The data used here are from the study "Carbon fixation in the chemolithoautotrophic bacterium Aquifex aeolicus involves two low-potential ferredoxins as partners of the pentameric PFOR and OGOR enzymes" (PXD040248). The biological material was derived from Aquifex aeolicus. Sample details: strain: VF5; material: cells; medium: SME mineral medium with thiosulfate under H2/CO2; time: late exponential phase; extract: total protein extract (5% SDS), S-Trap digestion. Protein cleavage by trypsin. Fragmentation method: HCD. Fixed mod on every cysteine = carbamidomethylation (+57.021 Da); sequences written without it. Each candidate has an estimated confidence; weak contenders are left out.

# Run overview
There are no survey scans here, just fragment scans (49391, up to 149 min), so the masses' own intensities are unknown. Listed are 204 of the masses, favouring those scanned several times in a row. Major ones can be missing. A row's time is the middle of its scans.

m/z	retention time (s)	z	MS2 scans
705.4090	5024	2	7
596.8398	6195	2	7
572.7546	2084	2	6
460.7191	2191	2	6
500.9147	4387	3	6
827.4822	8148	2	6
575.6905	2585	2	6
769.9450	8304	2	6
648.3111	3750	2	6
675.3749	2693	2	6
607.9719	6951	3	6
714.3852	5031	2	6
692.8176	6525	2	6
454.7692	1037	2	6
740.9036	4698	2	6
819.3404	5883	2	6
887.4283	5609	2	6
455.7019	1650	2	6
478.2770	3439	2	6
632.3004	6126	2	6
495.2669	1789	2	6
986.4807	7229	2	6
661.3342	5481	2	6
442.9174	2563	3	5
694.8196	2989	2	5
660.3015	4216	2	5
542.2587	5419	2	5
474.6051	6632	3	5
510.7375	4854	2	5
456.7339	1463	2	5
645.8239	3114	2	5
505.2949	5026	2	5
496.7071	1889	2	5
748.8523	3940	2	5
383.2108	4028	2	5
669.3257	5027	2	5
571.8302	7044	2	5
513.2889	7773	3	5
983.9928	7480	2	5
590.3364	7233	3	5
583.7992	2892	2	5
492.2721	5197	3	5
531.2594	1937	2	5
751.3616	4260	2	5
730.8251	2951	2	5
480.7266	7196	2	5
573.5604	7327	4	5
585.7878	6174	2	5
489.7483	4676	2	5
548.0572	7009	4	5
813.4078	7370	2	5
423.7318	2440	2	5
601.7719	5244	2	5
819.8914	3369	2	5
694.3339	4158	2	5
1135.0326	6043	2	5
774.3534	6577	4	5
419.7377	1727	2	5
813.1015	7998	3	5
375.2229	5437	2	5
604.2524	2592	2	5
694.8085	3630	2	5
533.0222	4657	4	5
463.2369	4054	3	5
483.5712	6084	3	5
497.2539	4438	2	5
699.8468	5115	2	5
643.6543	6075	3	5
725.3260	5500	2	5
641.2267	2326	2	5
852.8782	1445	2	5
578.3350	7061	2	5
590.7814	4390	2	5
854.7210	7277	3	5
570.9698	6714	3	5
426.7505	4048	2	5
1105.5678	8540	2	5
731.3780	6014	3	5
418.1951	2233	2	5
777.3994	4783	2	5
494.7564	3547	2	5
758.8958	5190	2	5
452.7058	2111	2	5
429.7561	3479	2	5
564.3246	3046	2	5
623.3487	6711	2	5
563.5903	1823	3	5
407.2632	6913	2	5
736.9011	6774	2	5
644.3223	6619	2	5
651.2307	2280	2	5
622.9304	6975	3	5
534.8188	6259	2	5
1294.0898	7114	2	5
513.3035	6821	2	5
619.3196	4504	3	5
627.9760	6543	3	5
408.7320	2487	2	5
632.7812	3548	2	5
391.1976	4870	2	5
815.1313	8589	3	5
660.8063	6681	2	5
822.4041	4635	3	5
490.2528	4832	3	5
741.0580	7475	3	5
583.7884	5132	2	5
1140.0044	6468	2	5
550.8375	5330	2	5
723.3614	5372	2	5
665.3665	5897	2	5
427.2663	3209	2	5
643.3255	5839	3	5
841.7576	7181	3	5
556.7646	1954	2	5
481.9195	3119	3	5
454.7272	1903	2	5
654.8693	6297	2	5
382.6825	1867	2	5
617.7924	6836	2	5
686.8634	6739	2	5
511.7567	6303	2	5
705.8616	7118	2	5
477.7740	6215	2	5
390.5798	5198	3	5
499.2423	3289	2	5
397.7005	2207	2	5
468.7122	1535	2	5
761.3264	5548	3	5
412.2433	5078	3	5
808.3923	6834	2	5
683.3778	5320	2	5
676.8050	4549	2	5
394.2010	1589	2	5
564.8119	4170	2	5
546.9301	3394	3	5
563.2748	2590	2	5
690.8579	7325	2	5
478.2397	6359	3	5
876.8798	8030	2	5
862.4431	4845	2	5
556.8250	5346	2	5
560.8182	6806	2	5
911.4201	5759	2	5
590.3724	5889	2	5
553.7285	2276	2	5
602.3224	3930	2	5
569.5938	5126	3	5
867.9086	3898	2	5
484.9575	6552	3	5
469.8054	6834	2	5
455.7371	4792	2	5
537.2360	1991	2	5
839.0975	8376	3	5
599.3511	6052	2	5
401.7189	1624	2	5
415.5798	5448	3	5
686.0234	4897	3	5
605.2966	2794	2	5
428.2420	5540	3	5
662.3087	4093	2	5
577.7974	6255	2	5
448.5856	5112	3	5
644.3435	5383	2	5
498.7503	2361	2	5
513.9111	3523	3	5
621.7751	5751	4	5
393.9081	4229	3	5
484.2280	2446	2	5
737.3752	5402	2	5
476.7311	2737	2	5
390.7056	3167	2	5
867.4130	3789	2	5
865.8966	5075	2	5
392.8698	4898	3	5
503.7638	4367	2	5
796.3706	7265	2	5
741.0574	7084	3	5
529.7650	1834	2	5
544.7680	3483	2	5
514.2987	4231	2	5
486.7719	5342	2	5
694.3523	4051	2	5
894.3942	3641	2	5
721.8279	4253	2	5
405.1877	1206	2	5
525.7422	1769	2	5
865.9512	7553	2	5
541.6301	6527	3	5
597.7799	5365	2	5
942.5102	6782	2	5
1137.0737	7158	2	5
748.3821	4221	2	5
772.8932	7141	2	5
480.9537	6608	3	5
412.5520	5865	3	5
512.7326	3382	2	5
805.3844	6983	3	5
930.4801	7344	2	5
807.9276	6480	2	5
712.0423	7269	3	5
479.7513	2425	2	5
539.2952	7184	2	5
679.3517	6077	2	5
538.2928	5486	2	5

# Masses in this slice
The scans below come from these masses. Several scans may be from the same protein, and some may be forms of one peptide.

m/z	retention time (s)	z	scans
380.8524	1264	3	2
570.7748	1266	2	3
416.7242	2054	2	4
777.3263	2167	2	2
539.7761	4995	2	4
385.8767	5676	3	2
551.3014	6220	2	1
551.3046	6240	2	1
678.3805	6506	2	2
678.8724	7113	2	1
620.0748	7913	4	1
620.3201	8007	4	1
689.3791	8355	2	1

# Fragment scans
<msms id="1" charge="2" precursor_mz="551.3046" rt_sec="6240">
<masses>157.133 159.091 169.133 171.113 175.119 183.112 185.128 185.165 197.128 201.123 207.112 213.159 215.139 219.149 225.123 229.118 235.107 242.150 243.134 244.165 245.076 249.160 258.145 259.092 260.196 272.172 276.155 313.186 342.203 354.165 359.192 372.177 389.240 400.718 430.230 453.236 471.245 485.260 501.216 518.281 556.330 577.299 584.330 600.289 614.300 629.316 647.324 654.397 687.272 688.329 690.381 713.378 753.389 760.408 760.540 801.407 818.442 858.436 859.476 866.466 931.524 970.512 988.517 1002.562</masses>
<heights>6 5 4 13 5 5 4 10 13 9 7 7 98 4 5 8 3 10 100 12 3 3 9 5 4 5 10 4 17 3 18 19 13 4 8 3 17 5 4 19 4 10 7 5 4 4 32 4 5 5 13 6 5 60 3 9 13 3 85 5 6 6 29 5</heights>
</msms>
Interpreted peaks:
185.17: int(VL-CO)
201.12: int(EV-CO)
213.16: int(VL)
215.14: a_2
225.12: b_2-H2O
229.12: int(EV)
243.13: b_2
258.15: y_2-H2O
259.09: int(EE)
276.16: y_2
342.20: b_3
354.17: int(LEE-H2O)
372.18: int(LEE)
389.24: y_3
471.25: int(EVLE)
485.26: int(LEEI)
501.22: int(EEIE)
518.28: y_4
556.33: a_5
584.33: b_5
629.32: y_5-H2O
647.32: y_5
713.38: b_6
760.41: y_6
859.48: y_7
970.51: y_8-H2O
988.52: y_8
Top hit: LEVLEEIEK (confident, 99%)
Source protein: Uncharacterized protein aq_1072 (aq_1072, O67167)

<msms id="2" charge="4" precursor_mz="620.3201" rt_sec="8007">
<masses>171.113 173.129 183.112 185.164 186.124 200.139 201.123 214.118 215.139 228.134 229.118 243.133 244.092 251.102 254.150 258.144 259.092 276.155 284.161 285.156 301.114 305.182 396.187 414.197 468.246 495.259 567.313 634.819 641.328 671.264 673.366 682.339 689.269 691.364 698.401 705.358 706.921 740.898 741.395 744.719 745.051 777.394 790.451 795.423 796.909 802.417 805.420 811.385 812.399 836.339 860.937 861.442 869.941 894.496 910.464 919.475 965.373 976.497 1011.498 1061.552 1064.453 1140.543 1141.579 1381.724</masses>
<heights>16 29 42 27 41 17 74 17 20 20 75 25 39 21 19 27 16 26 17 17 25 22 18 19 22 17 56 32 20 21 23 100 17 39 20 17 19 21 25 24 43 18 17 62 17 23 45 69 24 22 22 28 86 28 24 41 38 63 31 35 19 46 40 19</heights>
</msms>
Interpreted peaks:
171.11: int(GI)
186.12: int(NV-CO)
200.14: int(IN-CO)
201.12: a_2
214.12: int(NV)
228.13: int(IN)
229.12: b_2
244.09: int(N[Deamidated]Q)
258.14: y_2-H2O
259.09: int(EE)
276.16: y_2
284.16: y_4 2+
285.16: int(GIN)
301.11: int(N[Deamidated]QG)
396.19: b_4-H2O
414.20: b_4
567.31: y_4
634.82: y_10 2+
641.33: b_6
682.34: y_5
691.36: y_11 2+
740.90: y_12 2+
741.40: y_12 2+ isotope
796.91: y_13-NH3 2+
805.42: y_13 2+
811.39: y_6
860.94: y_14-H2O 2+
861.44: y_14-H2O 2+ isotope
869.94: y_14 2+
919.48: y_15 2+
976.50: y_16 2+
1011.50: y_8
1061.55: y_18 2+
1140.54: y_9
1381.72: y_11
Top hit: LN[Deamidated]QGINVEEVLKETVEDYKEK (fairly confident, 85%); alternatively LNQ[Deamidated]GINVEEVLKETVEDYKEK (doubtful, 10%)
Source protein: Uncharacterized protein aq_1072 (aq_1072, O67167)

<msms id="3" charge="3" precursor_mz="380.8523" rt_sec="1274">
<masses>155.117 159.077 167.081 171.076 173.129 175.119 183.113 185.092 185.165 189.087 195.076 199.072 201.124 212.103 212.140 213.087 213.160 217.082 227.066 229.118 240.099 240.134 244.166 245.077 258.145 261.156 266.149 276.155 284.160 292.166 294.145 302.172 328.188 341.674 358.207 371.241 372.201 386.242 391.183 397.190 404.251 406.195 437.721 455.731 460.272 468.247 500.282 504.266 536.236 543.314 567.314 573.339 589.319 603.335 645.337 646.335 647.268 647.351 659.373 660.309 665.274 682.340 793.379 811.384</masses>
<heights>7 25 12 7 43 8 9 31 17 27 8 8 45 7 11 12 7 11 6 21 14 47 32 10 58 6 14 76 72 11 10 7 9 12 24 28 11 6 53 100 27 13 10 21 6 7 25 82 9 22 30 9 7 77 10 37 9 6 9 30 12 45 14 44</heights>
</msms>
Against scan 2, the neutral mass is about 1337.72 Da lighter. Recurring here: scan 2's y_2, y_4, y_4 2+, y_5 and y_6.
Interpreted peaks:
213.09: b_2-H2O
258.15: y_2-H2O
276.16: y_2
284.16: y_4 2+
302.17: a_3
341.67: y_5 2+
386.24: y_3-H2O
397.19: y_6-H2O 2+
404.25: y_3
406.20: y_6 2+
455.73: y_7 2+
536.24: int(EDYK)
567.31: y_4
682.34: y_5
793.38: y_6-H2O
811.38: y_6
Top hit: ETVEDYKEK (confident, 99%)
Source protein: Uncharacterized protein aq_1072 (aq_1072, O67167)

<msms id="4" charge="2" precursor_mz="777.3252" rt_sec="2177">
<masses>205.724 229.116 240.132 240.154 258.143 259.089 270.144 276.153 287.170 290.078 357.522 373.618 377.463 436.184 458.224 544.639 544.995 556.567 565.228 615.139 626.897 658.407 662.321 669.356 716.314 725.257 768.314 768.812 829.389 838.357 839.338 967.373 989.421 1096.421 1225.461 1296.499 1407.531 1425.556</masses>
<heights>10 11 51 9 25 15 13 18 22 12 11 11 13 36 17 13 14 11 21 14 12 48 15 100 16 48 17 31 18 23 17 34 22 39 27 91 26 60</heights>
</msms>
Interpreted peaks:
240.13: b_2-H2O
258.14: b_2
259.09: int(EE)
276.15: y_2
290.08: int(CE)
436.18: y_3
458.22: b_4
565.23: y_4
716.31: b_6
725.26: y_5
768.31: parent-H2O 2+
768.81: parent-NH3 2+
829.39: b_7
967.37: y_7
989.42: b_8
1096.42: y_8
1225.46: y_9
1296.50: y_10
1407.53: b_11
1425.56: y_11
Top hit: KEAEEELCECEK (confident, 99%)
Source protein: Uncharacterized protein aq_1072 (aq_1072, O67167)

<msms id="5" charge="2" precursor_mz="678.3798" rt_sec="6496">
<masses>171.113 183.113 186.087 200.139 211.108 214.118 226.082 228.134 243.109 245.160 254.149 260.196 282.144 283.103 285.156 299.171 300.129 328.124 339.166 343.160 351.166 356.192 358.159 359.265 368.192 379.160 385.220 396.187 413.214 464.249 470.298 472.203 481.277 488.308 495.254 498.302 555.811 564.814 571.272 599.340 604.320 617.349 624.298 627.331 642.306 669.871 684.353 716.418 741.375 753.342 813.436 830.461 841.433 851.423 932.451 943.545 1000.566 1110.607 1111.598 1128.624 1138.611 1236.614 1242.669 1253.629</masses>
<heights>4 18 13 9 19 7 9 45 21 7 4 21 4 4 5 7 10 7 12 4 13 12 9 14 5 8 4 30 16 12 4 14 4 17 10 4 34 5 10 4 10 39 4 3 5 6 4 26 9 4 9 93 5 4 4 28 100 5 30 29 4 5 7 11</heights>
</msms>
Interpreted peaks:
171.11: int(GI)
186.09: int(QG)
200.14: a_2
211.11: b_2-NH3
214.12: int(NV)
228.13: b_2
243.11: int(NQ)
260.20: y_2
285.16: int(GIN)
299.17: int(QGI)
300.13: int(NQG)
339.17: b_3-NH3
343.16: int(NVE)
356.19: b_3
358.16: int(VEE)
359.27: y_3
385.22: a_4
396.19: b_4-NH3
413.21: b_4
470.30: y_4-H2O
472.20: int(NVEE)
488.31: y_4
555.81: y_10-H2O 2+
564.81: y_10 2+
599.34: y_5-H2O
617.35: y_5
669.87: parent-NH3 2+
716.42: y_6
813.44: y_7-NH3
830.46: y_7
851.42: b_8-NH3
943.55: y_8
1000.57: y_9
1110.61: y_10-H2O
1111.60: y_10-NH3
1128.62: y_10
1242.67: y_11
Top hit: LNQGINVEEVLK (confident, 99%)
Source protein: Uncharacterized protein aq_1072 (aq_1072, O67167)

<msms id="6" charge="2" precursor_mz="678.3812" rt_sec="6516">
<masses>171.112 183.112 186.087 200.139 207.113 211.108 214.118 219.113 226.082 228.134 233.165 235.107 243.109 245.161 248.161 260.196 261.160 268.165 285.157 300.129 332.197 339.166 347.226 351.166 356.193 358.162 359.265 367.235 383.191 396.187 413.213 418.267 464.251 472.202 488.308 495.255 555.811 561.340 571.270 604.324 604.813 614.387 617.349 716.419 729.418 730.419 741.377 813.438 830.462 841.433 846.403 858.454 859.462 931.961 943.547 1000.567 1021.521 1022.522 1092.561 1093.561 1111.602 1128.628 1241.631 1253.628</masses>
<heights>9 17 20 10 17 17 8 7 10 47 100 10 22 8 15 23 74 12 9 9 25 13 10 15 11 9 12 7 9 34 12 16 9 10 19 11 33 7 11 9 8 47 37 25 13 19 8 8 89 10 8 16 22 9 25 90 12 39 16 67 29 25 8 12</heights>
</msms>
The same precursor as scan 5 and at about the same time. Shared peaks include that scan's y_3, y_4, y_5, y_6, y_7, y_8, y_9 and y_10.
Interpreted peaks:
171.11: int(GI)
186.09: int(QG)
200.14: a_2
211.11: b_2-NH3
214.12: int(NV)
228.13: b_2
243.11: int(NQ)
260.20: y_2
285.16: int(GIN)
300.13: int(NQG)
339.17: b_3-NH3
356.19: b_3
358.16: int(VEE)
359.27: y_3
396.19: b_4-NH3
413.21: b_4
472.20: int(NVEE)
488.31: y_4
555.81: y_10-H2O 2+
617.35: y_5
716.42: y_6
813.44: y_7-NH3
830.46: y_7
943.55: y_8
1000.57: y_9
1111.60: y_10-NH3
1128.63: y_10
Top hit: LNQGINVEEVLK (confident, 99%)
Source protein: Uncharacterized protein aq_1072 (aq_1072, O67167)

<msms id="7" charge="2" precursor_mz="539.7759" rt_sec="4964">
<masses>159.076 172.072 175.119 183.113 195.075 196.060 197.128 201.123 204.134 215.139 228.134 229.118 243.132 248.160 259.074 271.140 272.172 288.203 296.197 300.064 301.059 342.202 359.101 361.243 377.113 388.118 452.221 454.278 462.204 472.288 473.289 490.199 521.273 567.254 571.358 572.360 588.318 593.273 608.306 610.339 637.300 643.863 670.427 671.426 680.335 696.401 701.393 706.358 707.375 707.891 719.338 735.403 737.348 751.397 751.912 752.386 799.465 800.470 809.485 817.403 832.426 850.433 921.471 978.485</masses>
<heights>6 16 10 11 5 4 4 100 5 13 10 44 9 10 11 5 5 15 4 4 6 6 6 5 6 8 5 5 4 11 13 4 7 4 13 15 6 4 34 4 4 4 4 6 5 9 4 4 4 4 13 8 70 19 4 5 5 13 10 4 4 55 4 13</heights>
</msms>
Interpreted peaks:
197.13: int(IT-H2O)
201.12: a_2
215.14: int(IT)
229.12: b_2
243.13: int(IE)
248.16: y_2
342.20: b_3
359.10: int(ESC-H2O)
361.24: y_3
377.11: int(ESC)
462.20: int(SCIT)
490.20: int(IESC)
521.27: y_4
608.31: y_5
719.34: y_6-H2O
737.35: y_6
832.43: y_7-H2O
850.43: y_7
Top hit: DLIESCITK (confident, 99%)
Source protein: Uncharacterized protein aq_1072 (aq_1072, O67167)
Likely co-fragmented peptide: GNVLELHLGK, charge 2, m/z 540.31; its peaks: b_2 172.07, y_2 204.13, b_3 271.14, y_4 454.28, y_6 696.40, y_7 809.49

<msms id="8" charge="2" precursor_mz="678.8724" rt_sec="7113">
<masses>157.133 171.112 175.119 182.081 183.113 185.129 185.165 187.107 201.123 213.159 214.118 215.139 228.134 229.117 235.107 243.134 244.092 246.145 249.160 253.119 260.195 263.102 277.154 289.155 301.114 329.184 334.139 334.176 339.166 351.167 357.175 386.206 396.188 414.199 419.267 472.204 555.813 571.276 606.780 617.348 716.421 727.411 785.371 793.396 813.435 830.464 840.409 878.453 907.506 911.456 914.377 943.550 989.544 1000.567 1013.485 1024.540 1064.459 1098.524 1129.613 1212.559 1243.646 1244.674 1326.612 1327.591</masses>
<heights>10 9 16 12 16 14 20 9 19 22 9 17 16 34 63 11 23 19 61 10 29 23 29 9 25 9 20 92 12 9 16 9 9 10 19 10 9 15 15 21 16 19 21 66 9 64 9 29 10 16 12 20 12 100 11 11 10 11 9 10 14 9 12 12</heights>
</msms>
Relative to scan 6, the neutral mass is about 0.98 Da heavier. Shared peaks include scan 6's y_2, y_5, y_6, y_7, y_8 and y_9. Moved by the same mass: that scan's b_2 to 229.12, b_3 to 357.18, b_4 to 414.20.
Interpreted peaks:
201.12: a_2
229.12: b_2
260.20: y_2
301.11: int(N[Deamidated]QG)
329.18: a_3
339.17: b_3-H2O
357.18: b_3
396.19: b_4-H2O
414.20: b_4
472.20: int(NVEE)
555.81: y_10-H2O 2+
617.35: y_5
716.42: y_6
813.44: y_7-NH3
830.46: y_7
943.55: y_8
1000.57: y_9
1243.65: y_11
Top hit: LN[Deamidated]QGINVEEVLK (leaning, 80%); alternatively LNQ[Deamidated]GINVEEVLK (doubtful, 20%)
Source protein: Uncharacterized protein aq_1072 (aq_1072, O67167)

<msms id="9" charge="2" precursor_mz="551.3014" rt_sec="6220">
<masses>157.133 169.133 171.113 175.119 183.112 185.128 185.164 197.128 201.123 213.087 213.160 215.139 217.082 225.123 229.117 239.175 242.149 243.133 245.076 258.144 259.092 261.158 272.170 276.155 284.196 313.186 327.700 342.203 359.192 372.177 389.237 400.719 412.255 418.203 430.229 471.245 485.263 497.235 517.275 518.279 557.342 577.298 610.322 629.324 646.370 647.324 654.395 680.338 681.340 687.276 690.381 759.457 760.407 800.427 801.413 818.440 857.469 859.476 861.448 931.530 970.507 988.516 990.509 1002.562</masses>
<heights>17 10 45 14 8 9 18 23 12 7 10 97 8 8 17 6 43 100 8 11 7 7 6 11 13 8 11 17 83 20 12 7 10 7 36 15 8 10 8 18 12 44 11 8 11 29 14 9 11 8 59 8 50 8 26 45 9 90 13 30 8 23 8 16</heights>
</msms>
Same precursor as scan 1 and at about the same time. Shared peaks include scan 1's b_3, y_2, y_3, y_4, y_5, y_6, y_7 and y_8.
Interpreted peaks:
215.14: a_2
225.12: b_2-H2O
243.13: b_2
258.14: y_2-H2O
276.16: y_2
342.20: b_3
372.18: int(LEE)
389.24: y_3
471.25: int(EVLE)
518.28: y_4
647.32: y_5
760.41: y_6
859.48: y_7
970.51: y_8-H2O
988.52: y_8
Top hit: LEVLEEIEK (fairly confident, 90%)
Source protein: Uncharacterized protein aq_1072 (aq_1072, O67167)

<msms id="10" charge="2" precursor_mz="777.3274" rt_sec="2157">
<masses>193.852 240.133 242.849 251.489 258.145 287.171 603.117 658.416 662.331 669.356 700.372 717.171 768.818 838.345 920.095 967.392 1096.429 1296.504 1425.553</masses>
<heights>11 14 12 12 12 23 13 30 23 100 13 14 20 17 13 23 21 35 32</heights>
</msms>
The same precursor as scan 4 and at about the same time. Shared peaks include scan 4's b_2, y_7, y_8, y_10 and y_11.
Interpreted peaks:
240.13: b_2-H2O
258.15: b_2
768.82: parent-NH3 2+
838.35: y_6
967.39: y_7
1096.43: y_8
1296.50: y_10
1425.55: y_11
Top hit: KEAEEELCECEK (fairly confident, 90%)
Source protein: Uncharacterized protein aq_1072 (aq_1072, O67167)

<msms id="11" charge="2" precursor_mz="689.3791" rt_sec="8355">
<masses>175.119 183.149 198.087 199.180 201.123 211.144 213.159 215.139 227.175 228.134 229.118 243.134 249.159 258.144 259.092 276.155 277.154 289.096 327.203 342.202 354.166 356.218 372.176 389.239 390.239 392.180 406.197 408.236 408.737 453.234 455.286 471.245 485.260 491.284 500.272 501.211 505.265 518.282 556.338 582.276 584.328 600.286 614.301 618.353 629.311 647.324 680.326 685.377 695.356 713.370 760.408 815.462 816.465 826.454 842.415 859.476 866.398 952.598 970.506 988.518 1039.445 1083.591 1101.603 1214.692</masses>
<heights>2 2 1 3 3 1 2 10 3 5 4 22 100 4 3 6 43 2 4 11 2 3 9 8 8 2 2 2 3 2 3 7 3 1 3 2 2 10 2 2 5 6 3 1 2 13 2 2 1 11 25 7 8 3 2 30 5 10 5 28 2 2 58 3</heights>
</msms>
Compared with scan 1, this peptide measures about 276.15 Da heavier. The peaks in common include scan 1's y_2, y_3, y_4, y_5, y_6, y_7 and y_8. Moved by the same mass: that scan's b_3 to 618.35 (b_5 here).
Interpreted peaks:
199.18: int(IL-CO)
201.12: int(EV-CO)
213.16: int(VL)
215.14: int(LE-CO)
227.18: int(IL)
229.12: int(EV)
243.13: int(LE)
249.16: a_2
258.14: y_2-H2O
259.09: int(EE)
276.16: y_2
277.15: b_2
342.20: int(LEV)
354.17: int(LEE-H2O)
356.22: int(ILE)
372.18: int(LEE)
389.24: y_3
390.24: b_3
455.29: int(ILEV)
471.25: int(EVLE)
485.26: int(LEEI)
500.27: y_4-H2O
518.28: y_4
618.35: b_5
629.31: y_5-H2O
647.32: y_5
760.41: y_6
859.48: y_7
970.51: y_8-H2O
988.52: y_8
1083.59: y_9-H2O
1101.60: y_9
1214.69: y_10
Top hit: YILEVLEEIEK (confident, 99%)
Source protein: Uncharacterized protein aq_1072 (aq_1072, O67167)

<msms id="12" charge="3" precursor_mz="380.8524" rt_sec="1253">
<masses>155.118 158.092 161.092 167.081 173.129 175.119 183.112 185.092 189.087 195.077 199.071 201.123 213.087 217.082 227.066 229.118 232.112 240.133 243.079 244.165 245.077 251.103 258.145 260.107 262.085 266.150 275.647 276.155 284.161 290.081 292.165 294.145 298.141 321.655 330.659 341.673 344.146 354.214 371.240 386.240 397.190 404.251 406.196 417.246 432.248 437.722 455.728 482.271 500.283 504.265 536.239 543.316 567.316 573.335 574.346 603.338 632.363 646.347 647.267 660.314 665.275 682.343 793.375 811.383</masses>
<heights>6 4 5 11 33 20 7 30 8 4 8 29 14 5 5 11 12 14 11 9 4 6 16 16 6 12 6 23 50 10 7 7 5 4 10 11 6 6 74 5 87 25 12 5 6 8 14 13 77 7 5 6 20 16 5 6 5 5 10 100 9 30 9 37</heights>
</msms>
The same precursor as scan 3 and at about the same time. The peaks in common include that scan's y_3, y_4, y_4 2+, y_5, y_5 2+, y_6, y_6 2+ and y_7 2+.
Interpreted peaks:
213.09: b_2-H2O
258.15: y_2-H2O
275.65: y_4-NH3 2+
276.16: y_2
284.16: y_4 2+
341.67: y_5 2+
344.15: int(VED)
386.24: y_3-H2O
397.19: y_6-H2O 2+
404.25: y_3
406.20: y_6 2+
455.73: y_7 2+
536.24: int(EDYK)
567.32: y_4
682.34: y_5
793.38: y_6-H2O
811.38: y_6
Top hit: ETVEDYKEK (confident, 99%)
Source protein: Uncharacterized protein aq_1072 (aq_1072, O67167)

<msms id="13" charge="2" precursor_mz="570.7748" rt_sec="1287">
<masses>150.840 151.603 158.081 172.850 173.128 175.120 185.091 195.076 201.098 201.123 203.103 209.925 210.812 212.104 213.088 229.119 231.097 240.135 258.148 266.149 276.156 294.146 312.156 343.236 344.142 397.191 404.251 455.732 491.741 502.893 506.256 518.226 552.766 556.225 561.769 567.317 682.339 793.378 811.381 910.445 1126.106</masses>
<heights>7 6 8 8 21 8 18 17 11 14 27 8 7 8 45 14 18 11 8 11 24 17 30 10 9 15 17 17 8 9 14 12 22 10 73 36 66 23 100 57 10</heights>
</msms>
The same neutral mass as scan 3, at another charge and at about the same time. Recurring here: scan 3's y_2, y_3, y_4, y_5, y_6 and y_7 2+.
Interpreted peaks:
173.13: int(TV-CO)
201.12: int(TV)
203.10: a_2
213.09: b_2-H2O
229.12: int(VE)
231.10: b_2
258.15: y_2-H2O
276.16: y_2
312.16: b_3-H2O
397.19: y_6-H2O 2+
404.25: y_3
455.73: y_7 2+
506.26: y_8 2+
556.23: b_5-H2O
561.77: parent-H2O 2+
567.32: y_4
682.34: y_5
793.38: y_6-H2O
811.38: y_6
910.45: y_7
Top hit: ETVEDYKEK (confident, 99%)
Source protein: Uncharacterized protein aq_1072 (aq_1072, O67167)

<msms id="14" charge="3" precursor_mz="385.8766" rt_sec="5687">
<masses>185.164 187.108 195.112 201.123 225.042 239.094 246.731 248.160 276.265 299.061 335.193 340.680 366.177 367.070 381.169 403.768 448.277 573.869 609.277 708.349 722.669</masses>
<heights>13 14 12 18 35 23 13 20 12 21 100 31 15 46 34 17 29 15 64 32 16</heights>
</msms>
Interpreted peaks: -
Top hit: not identified

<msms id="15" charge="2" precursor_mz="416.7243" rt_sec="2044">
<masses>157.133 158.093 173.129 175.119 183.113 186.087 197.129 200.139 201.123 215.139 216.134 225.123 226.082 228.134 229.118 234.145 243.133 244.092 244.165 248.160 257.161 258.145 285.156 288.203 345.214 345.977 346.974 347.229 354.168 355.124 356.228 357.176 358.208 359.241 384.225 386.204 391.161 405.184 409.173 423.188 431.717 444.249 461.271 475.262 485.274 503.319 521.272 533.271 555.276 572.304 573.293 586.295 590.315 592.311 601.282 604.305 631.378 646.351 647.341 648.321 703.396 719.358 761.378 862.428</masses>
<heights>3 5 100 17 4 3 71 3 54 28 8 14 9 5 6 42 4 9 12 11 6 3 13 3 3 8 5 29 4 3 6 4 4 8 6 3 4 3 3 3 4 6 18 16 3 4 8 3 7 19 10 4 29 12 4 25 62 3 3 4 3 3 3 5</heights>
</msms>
Interpreted peaks:
215.14: a_2
216.13: y_2-H2O
225.12: b_2-H2O
234.15: y_2
243.13: b_2
347.23: y_3
354.17: b_3-H2O
357.18: int(LEN)
444.25: y_4-NH3
461.27: y_4
572.30: y_5-H2O
573.29: y_5-NH3
590.32: y_5
703.40: y_6
Top hit: ELENLSK (confident, 98%)
Source protein: Uncharacterized protein aq_1072 (aq_1072, O67167)
Likely co-fragmented peptide: TVGAGVVTK, charge 2, m/z 416.25; its peaks: b_2 201.12, y_2 248.16, b_3 258.15, b_5 386.20, b_6 485.27, y_5 503.32, y_7 631.38

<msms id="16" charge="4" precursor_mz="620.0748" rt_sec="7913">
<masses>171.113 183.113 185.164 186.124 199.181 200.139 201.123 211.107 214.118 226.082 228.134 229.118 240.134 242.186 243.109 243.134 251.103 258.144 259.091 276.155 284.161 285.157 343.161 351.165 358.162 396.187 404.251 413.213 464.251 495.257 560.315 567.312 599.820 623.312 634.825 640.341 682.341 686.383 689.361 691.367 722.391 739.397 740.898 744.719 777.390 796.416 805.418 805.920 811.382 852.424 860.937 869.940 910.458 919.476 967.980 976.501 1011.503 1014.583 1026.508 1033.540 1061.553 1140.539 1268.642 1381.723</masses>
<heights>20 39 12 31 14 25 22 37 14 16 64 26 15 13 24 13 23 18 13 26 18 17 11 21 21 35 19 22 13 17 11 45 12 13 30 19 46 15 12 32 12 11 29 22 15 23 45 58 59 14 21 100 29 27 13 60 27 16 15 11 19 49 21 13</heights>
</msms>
Against scan 2, this peptide measures about 0.98 Da lighter. The peaks in common include that scan's y_11, y_11 2+, y_12 2+, y_13 2+, y_14 2+, y_15 2+, y_16 2+ and y_18 2+. Shifted by that mass: scan 2's b_2 to 228.13, b_4 to 413.21, b_6 to 640.34.
Interpreted peaks:
171.11: int(GI)
183.11: int(TV-H2O)
186.12: int(NV-CO)
200.14: a_2
201.12: int(TV)
211.11: b_2-NH3
214.12: int(NV)
228.13: b_2
229.12: int(VE)
242.19: int(LK)
243.11: int(NQ)
258.14: y_2-H2O
259.09: int(EE)
276.16: y_2
284.16: y_4 2+
285.16: int(GIN)
343.16: int(NVE)
358.16: int(VEE)
396.19: b_4-NH3
404.25: y_3
413.21: b_4
567.31: y_4
623.31: b_6-NH3
634.83: y_10 2+
640.34: b_6
682.34: y_5
691.37: y_11 2+
722.39: b_7-NH3
740.90: y_12 2+
796.42: y_13-H2O 2+
805.42: y_13 2+
805.92: y_13 2+ isotope
811.38: y_6
860.94: y_14-H2O 2+
869.94: y_14 2+
910.46: y_7
919.48: y_15 2+
967.98: y_16-NH3 2+
976.50: y_16 2+
1011.50: y_8
1061.55: y_18 2+
1140.54: y_9
1268.64: y_10
1381.72: y_11
Top hit: LNQGINVEEVLKETVEDYKEK (confident, 99%)
Source protein: Uncharacterized protein aq_1072 (aq_1072, O67167)

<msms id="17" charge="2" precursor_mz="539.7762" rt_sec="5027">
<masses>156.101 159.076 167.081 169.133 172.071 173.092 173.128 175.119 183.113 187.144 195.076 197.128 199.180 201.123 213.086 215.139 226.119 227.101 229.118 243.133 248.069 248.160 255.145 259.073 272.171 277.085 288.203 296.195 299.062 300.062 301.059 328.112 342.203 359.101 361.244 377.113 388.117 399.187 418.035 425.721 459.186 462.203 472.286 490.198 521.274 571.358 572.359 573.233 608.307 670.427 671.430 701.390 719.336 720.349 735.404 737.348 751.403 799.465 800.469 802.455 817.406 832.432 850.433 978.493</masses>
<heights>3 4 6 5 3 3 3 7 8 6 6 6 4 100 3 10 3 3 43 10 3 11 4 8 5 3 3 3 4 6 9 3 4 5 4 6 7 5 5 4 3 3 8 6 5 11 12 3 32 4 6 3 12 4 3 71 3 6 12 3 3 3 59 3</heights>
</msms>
Same precursor as scan 7. Shared peaks include that scan's b_2, b_3, y_2, y_3, y_4, y_5, y_6 and y_7.
Interpreted peaks:
187.14: int(IT-CO)
197.13: int(IT-H2O)
201.12: a_2
215.14: int(IT)
229.12: b_2
243.13: int(IE)
248.07: int(SC)
248.16: y_2
342.20: b_3
359.10: int(ESC-H2O)
361.24: y_3
377.11: int(ESC)
425.72: y_7 2+
462.20: int(SCIT)
490.20: int(IESC)
521.27: y_4
608.31: y_5
719.34: y_6-H2O
737.35: y_6
850.43: y_7
Top hit: DLIESCITK (confident, 99%)
Source protein: Uncharacterized protein aq_1072 (aq_1072, O67167)

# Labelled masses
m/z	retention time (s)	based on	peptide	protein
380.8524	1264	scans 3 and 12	ETVEDYKEK	aq_1072
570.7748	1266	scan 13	ETVEDYKEK	aq_1072
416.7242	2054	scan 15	ELENLSK	aq_1072
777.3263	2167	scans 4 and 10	KEAEEELCECEK	aq_1072
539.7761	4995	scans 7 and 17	DLIESCITK	aq_1072
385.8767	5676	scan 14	not assigned	-
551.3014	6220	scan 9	LEVLEEIEK	aq_1072
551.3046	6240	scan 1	LEVLEEIEK	aq_1072
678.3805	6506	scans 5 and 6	LNQGINVEEVLK	aq_1072
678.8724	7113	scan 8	LN[Deamidated]QGINVEEVLK (site uncertain)	aq_1072
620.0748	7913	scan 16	LNQGINVEEVLKETVEDYKEK	aq_1072
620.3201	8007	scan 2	LN[Deamidated]QGINVEEVLKETVEDYKEK (site uncertain)	aq_1072
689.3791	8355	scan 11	YILEVLEEIEK	aq_1072

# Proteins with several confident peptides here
- Scans 1, 2, 3, 4, 5, 6, 7, 8, 9, 10, 11, 12, 13, 15, 16 and 17: 8 peptides of Uncharacterized protein aq_1072 (aq_1072, O67167). These scans cover residues 10-18, 32-52, 56-66, 80-91 and 109-115 of its 144 residues.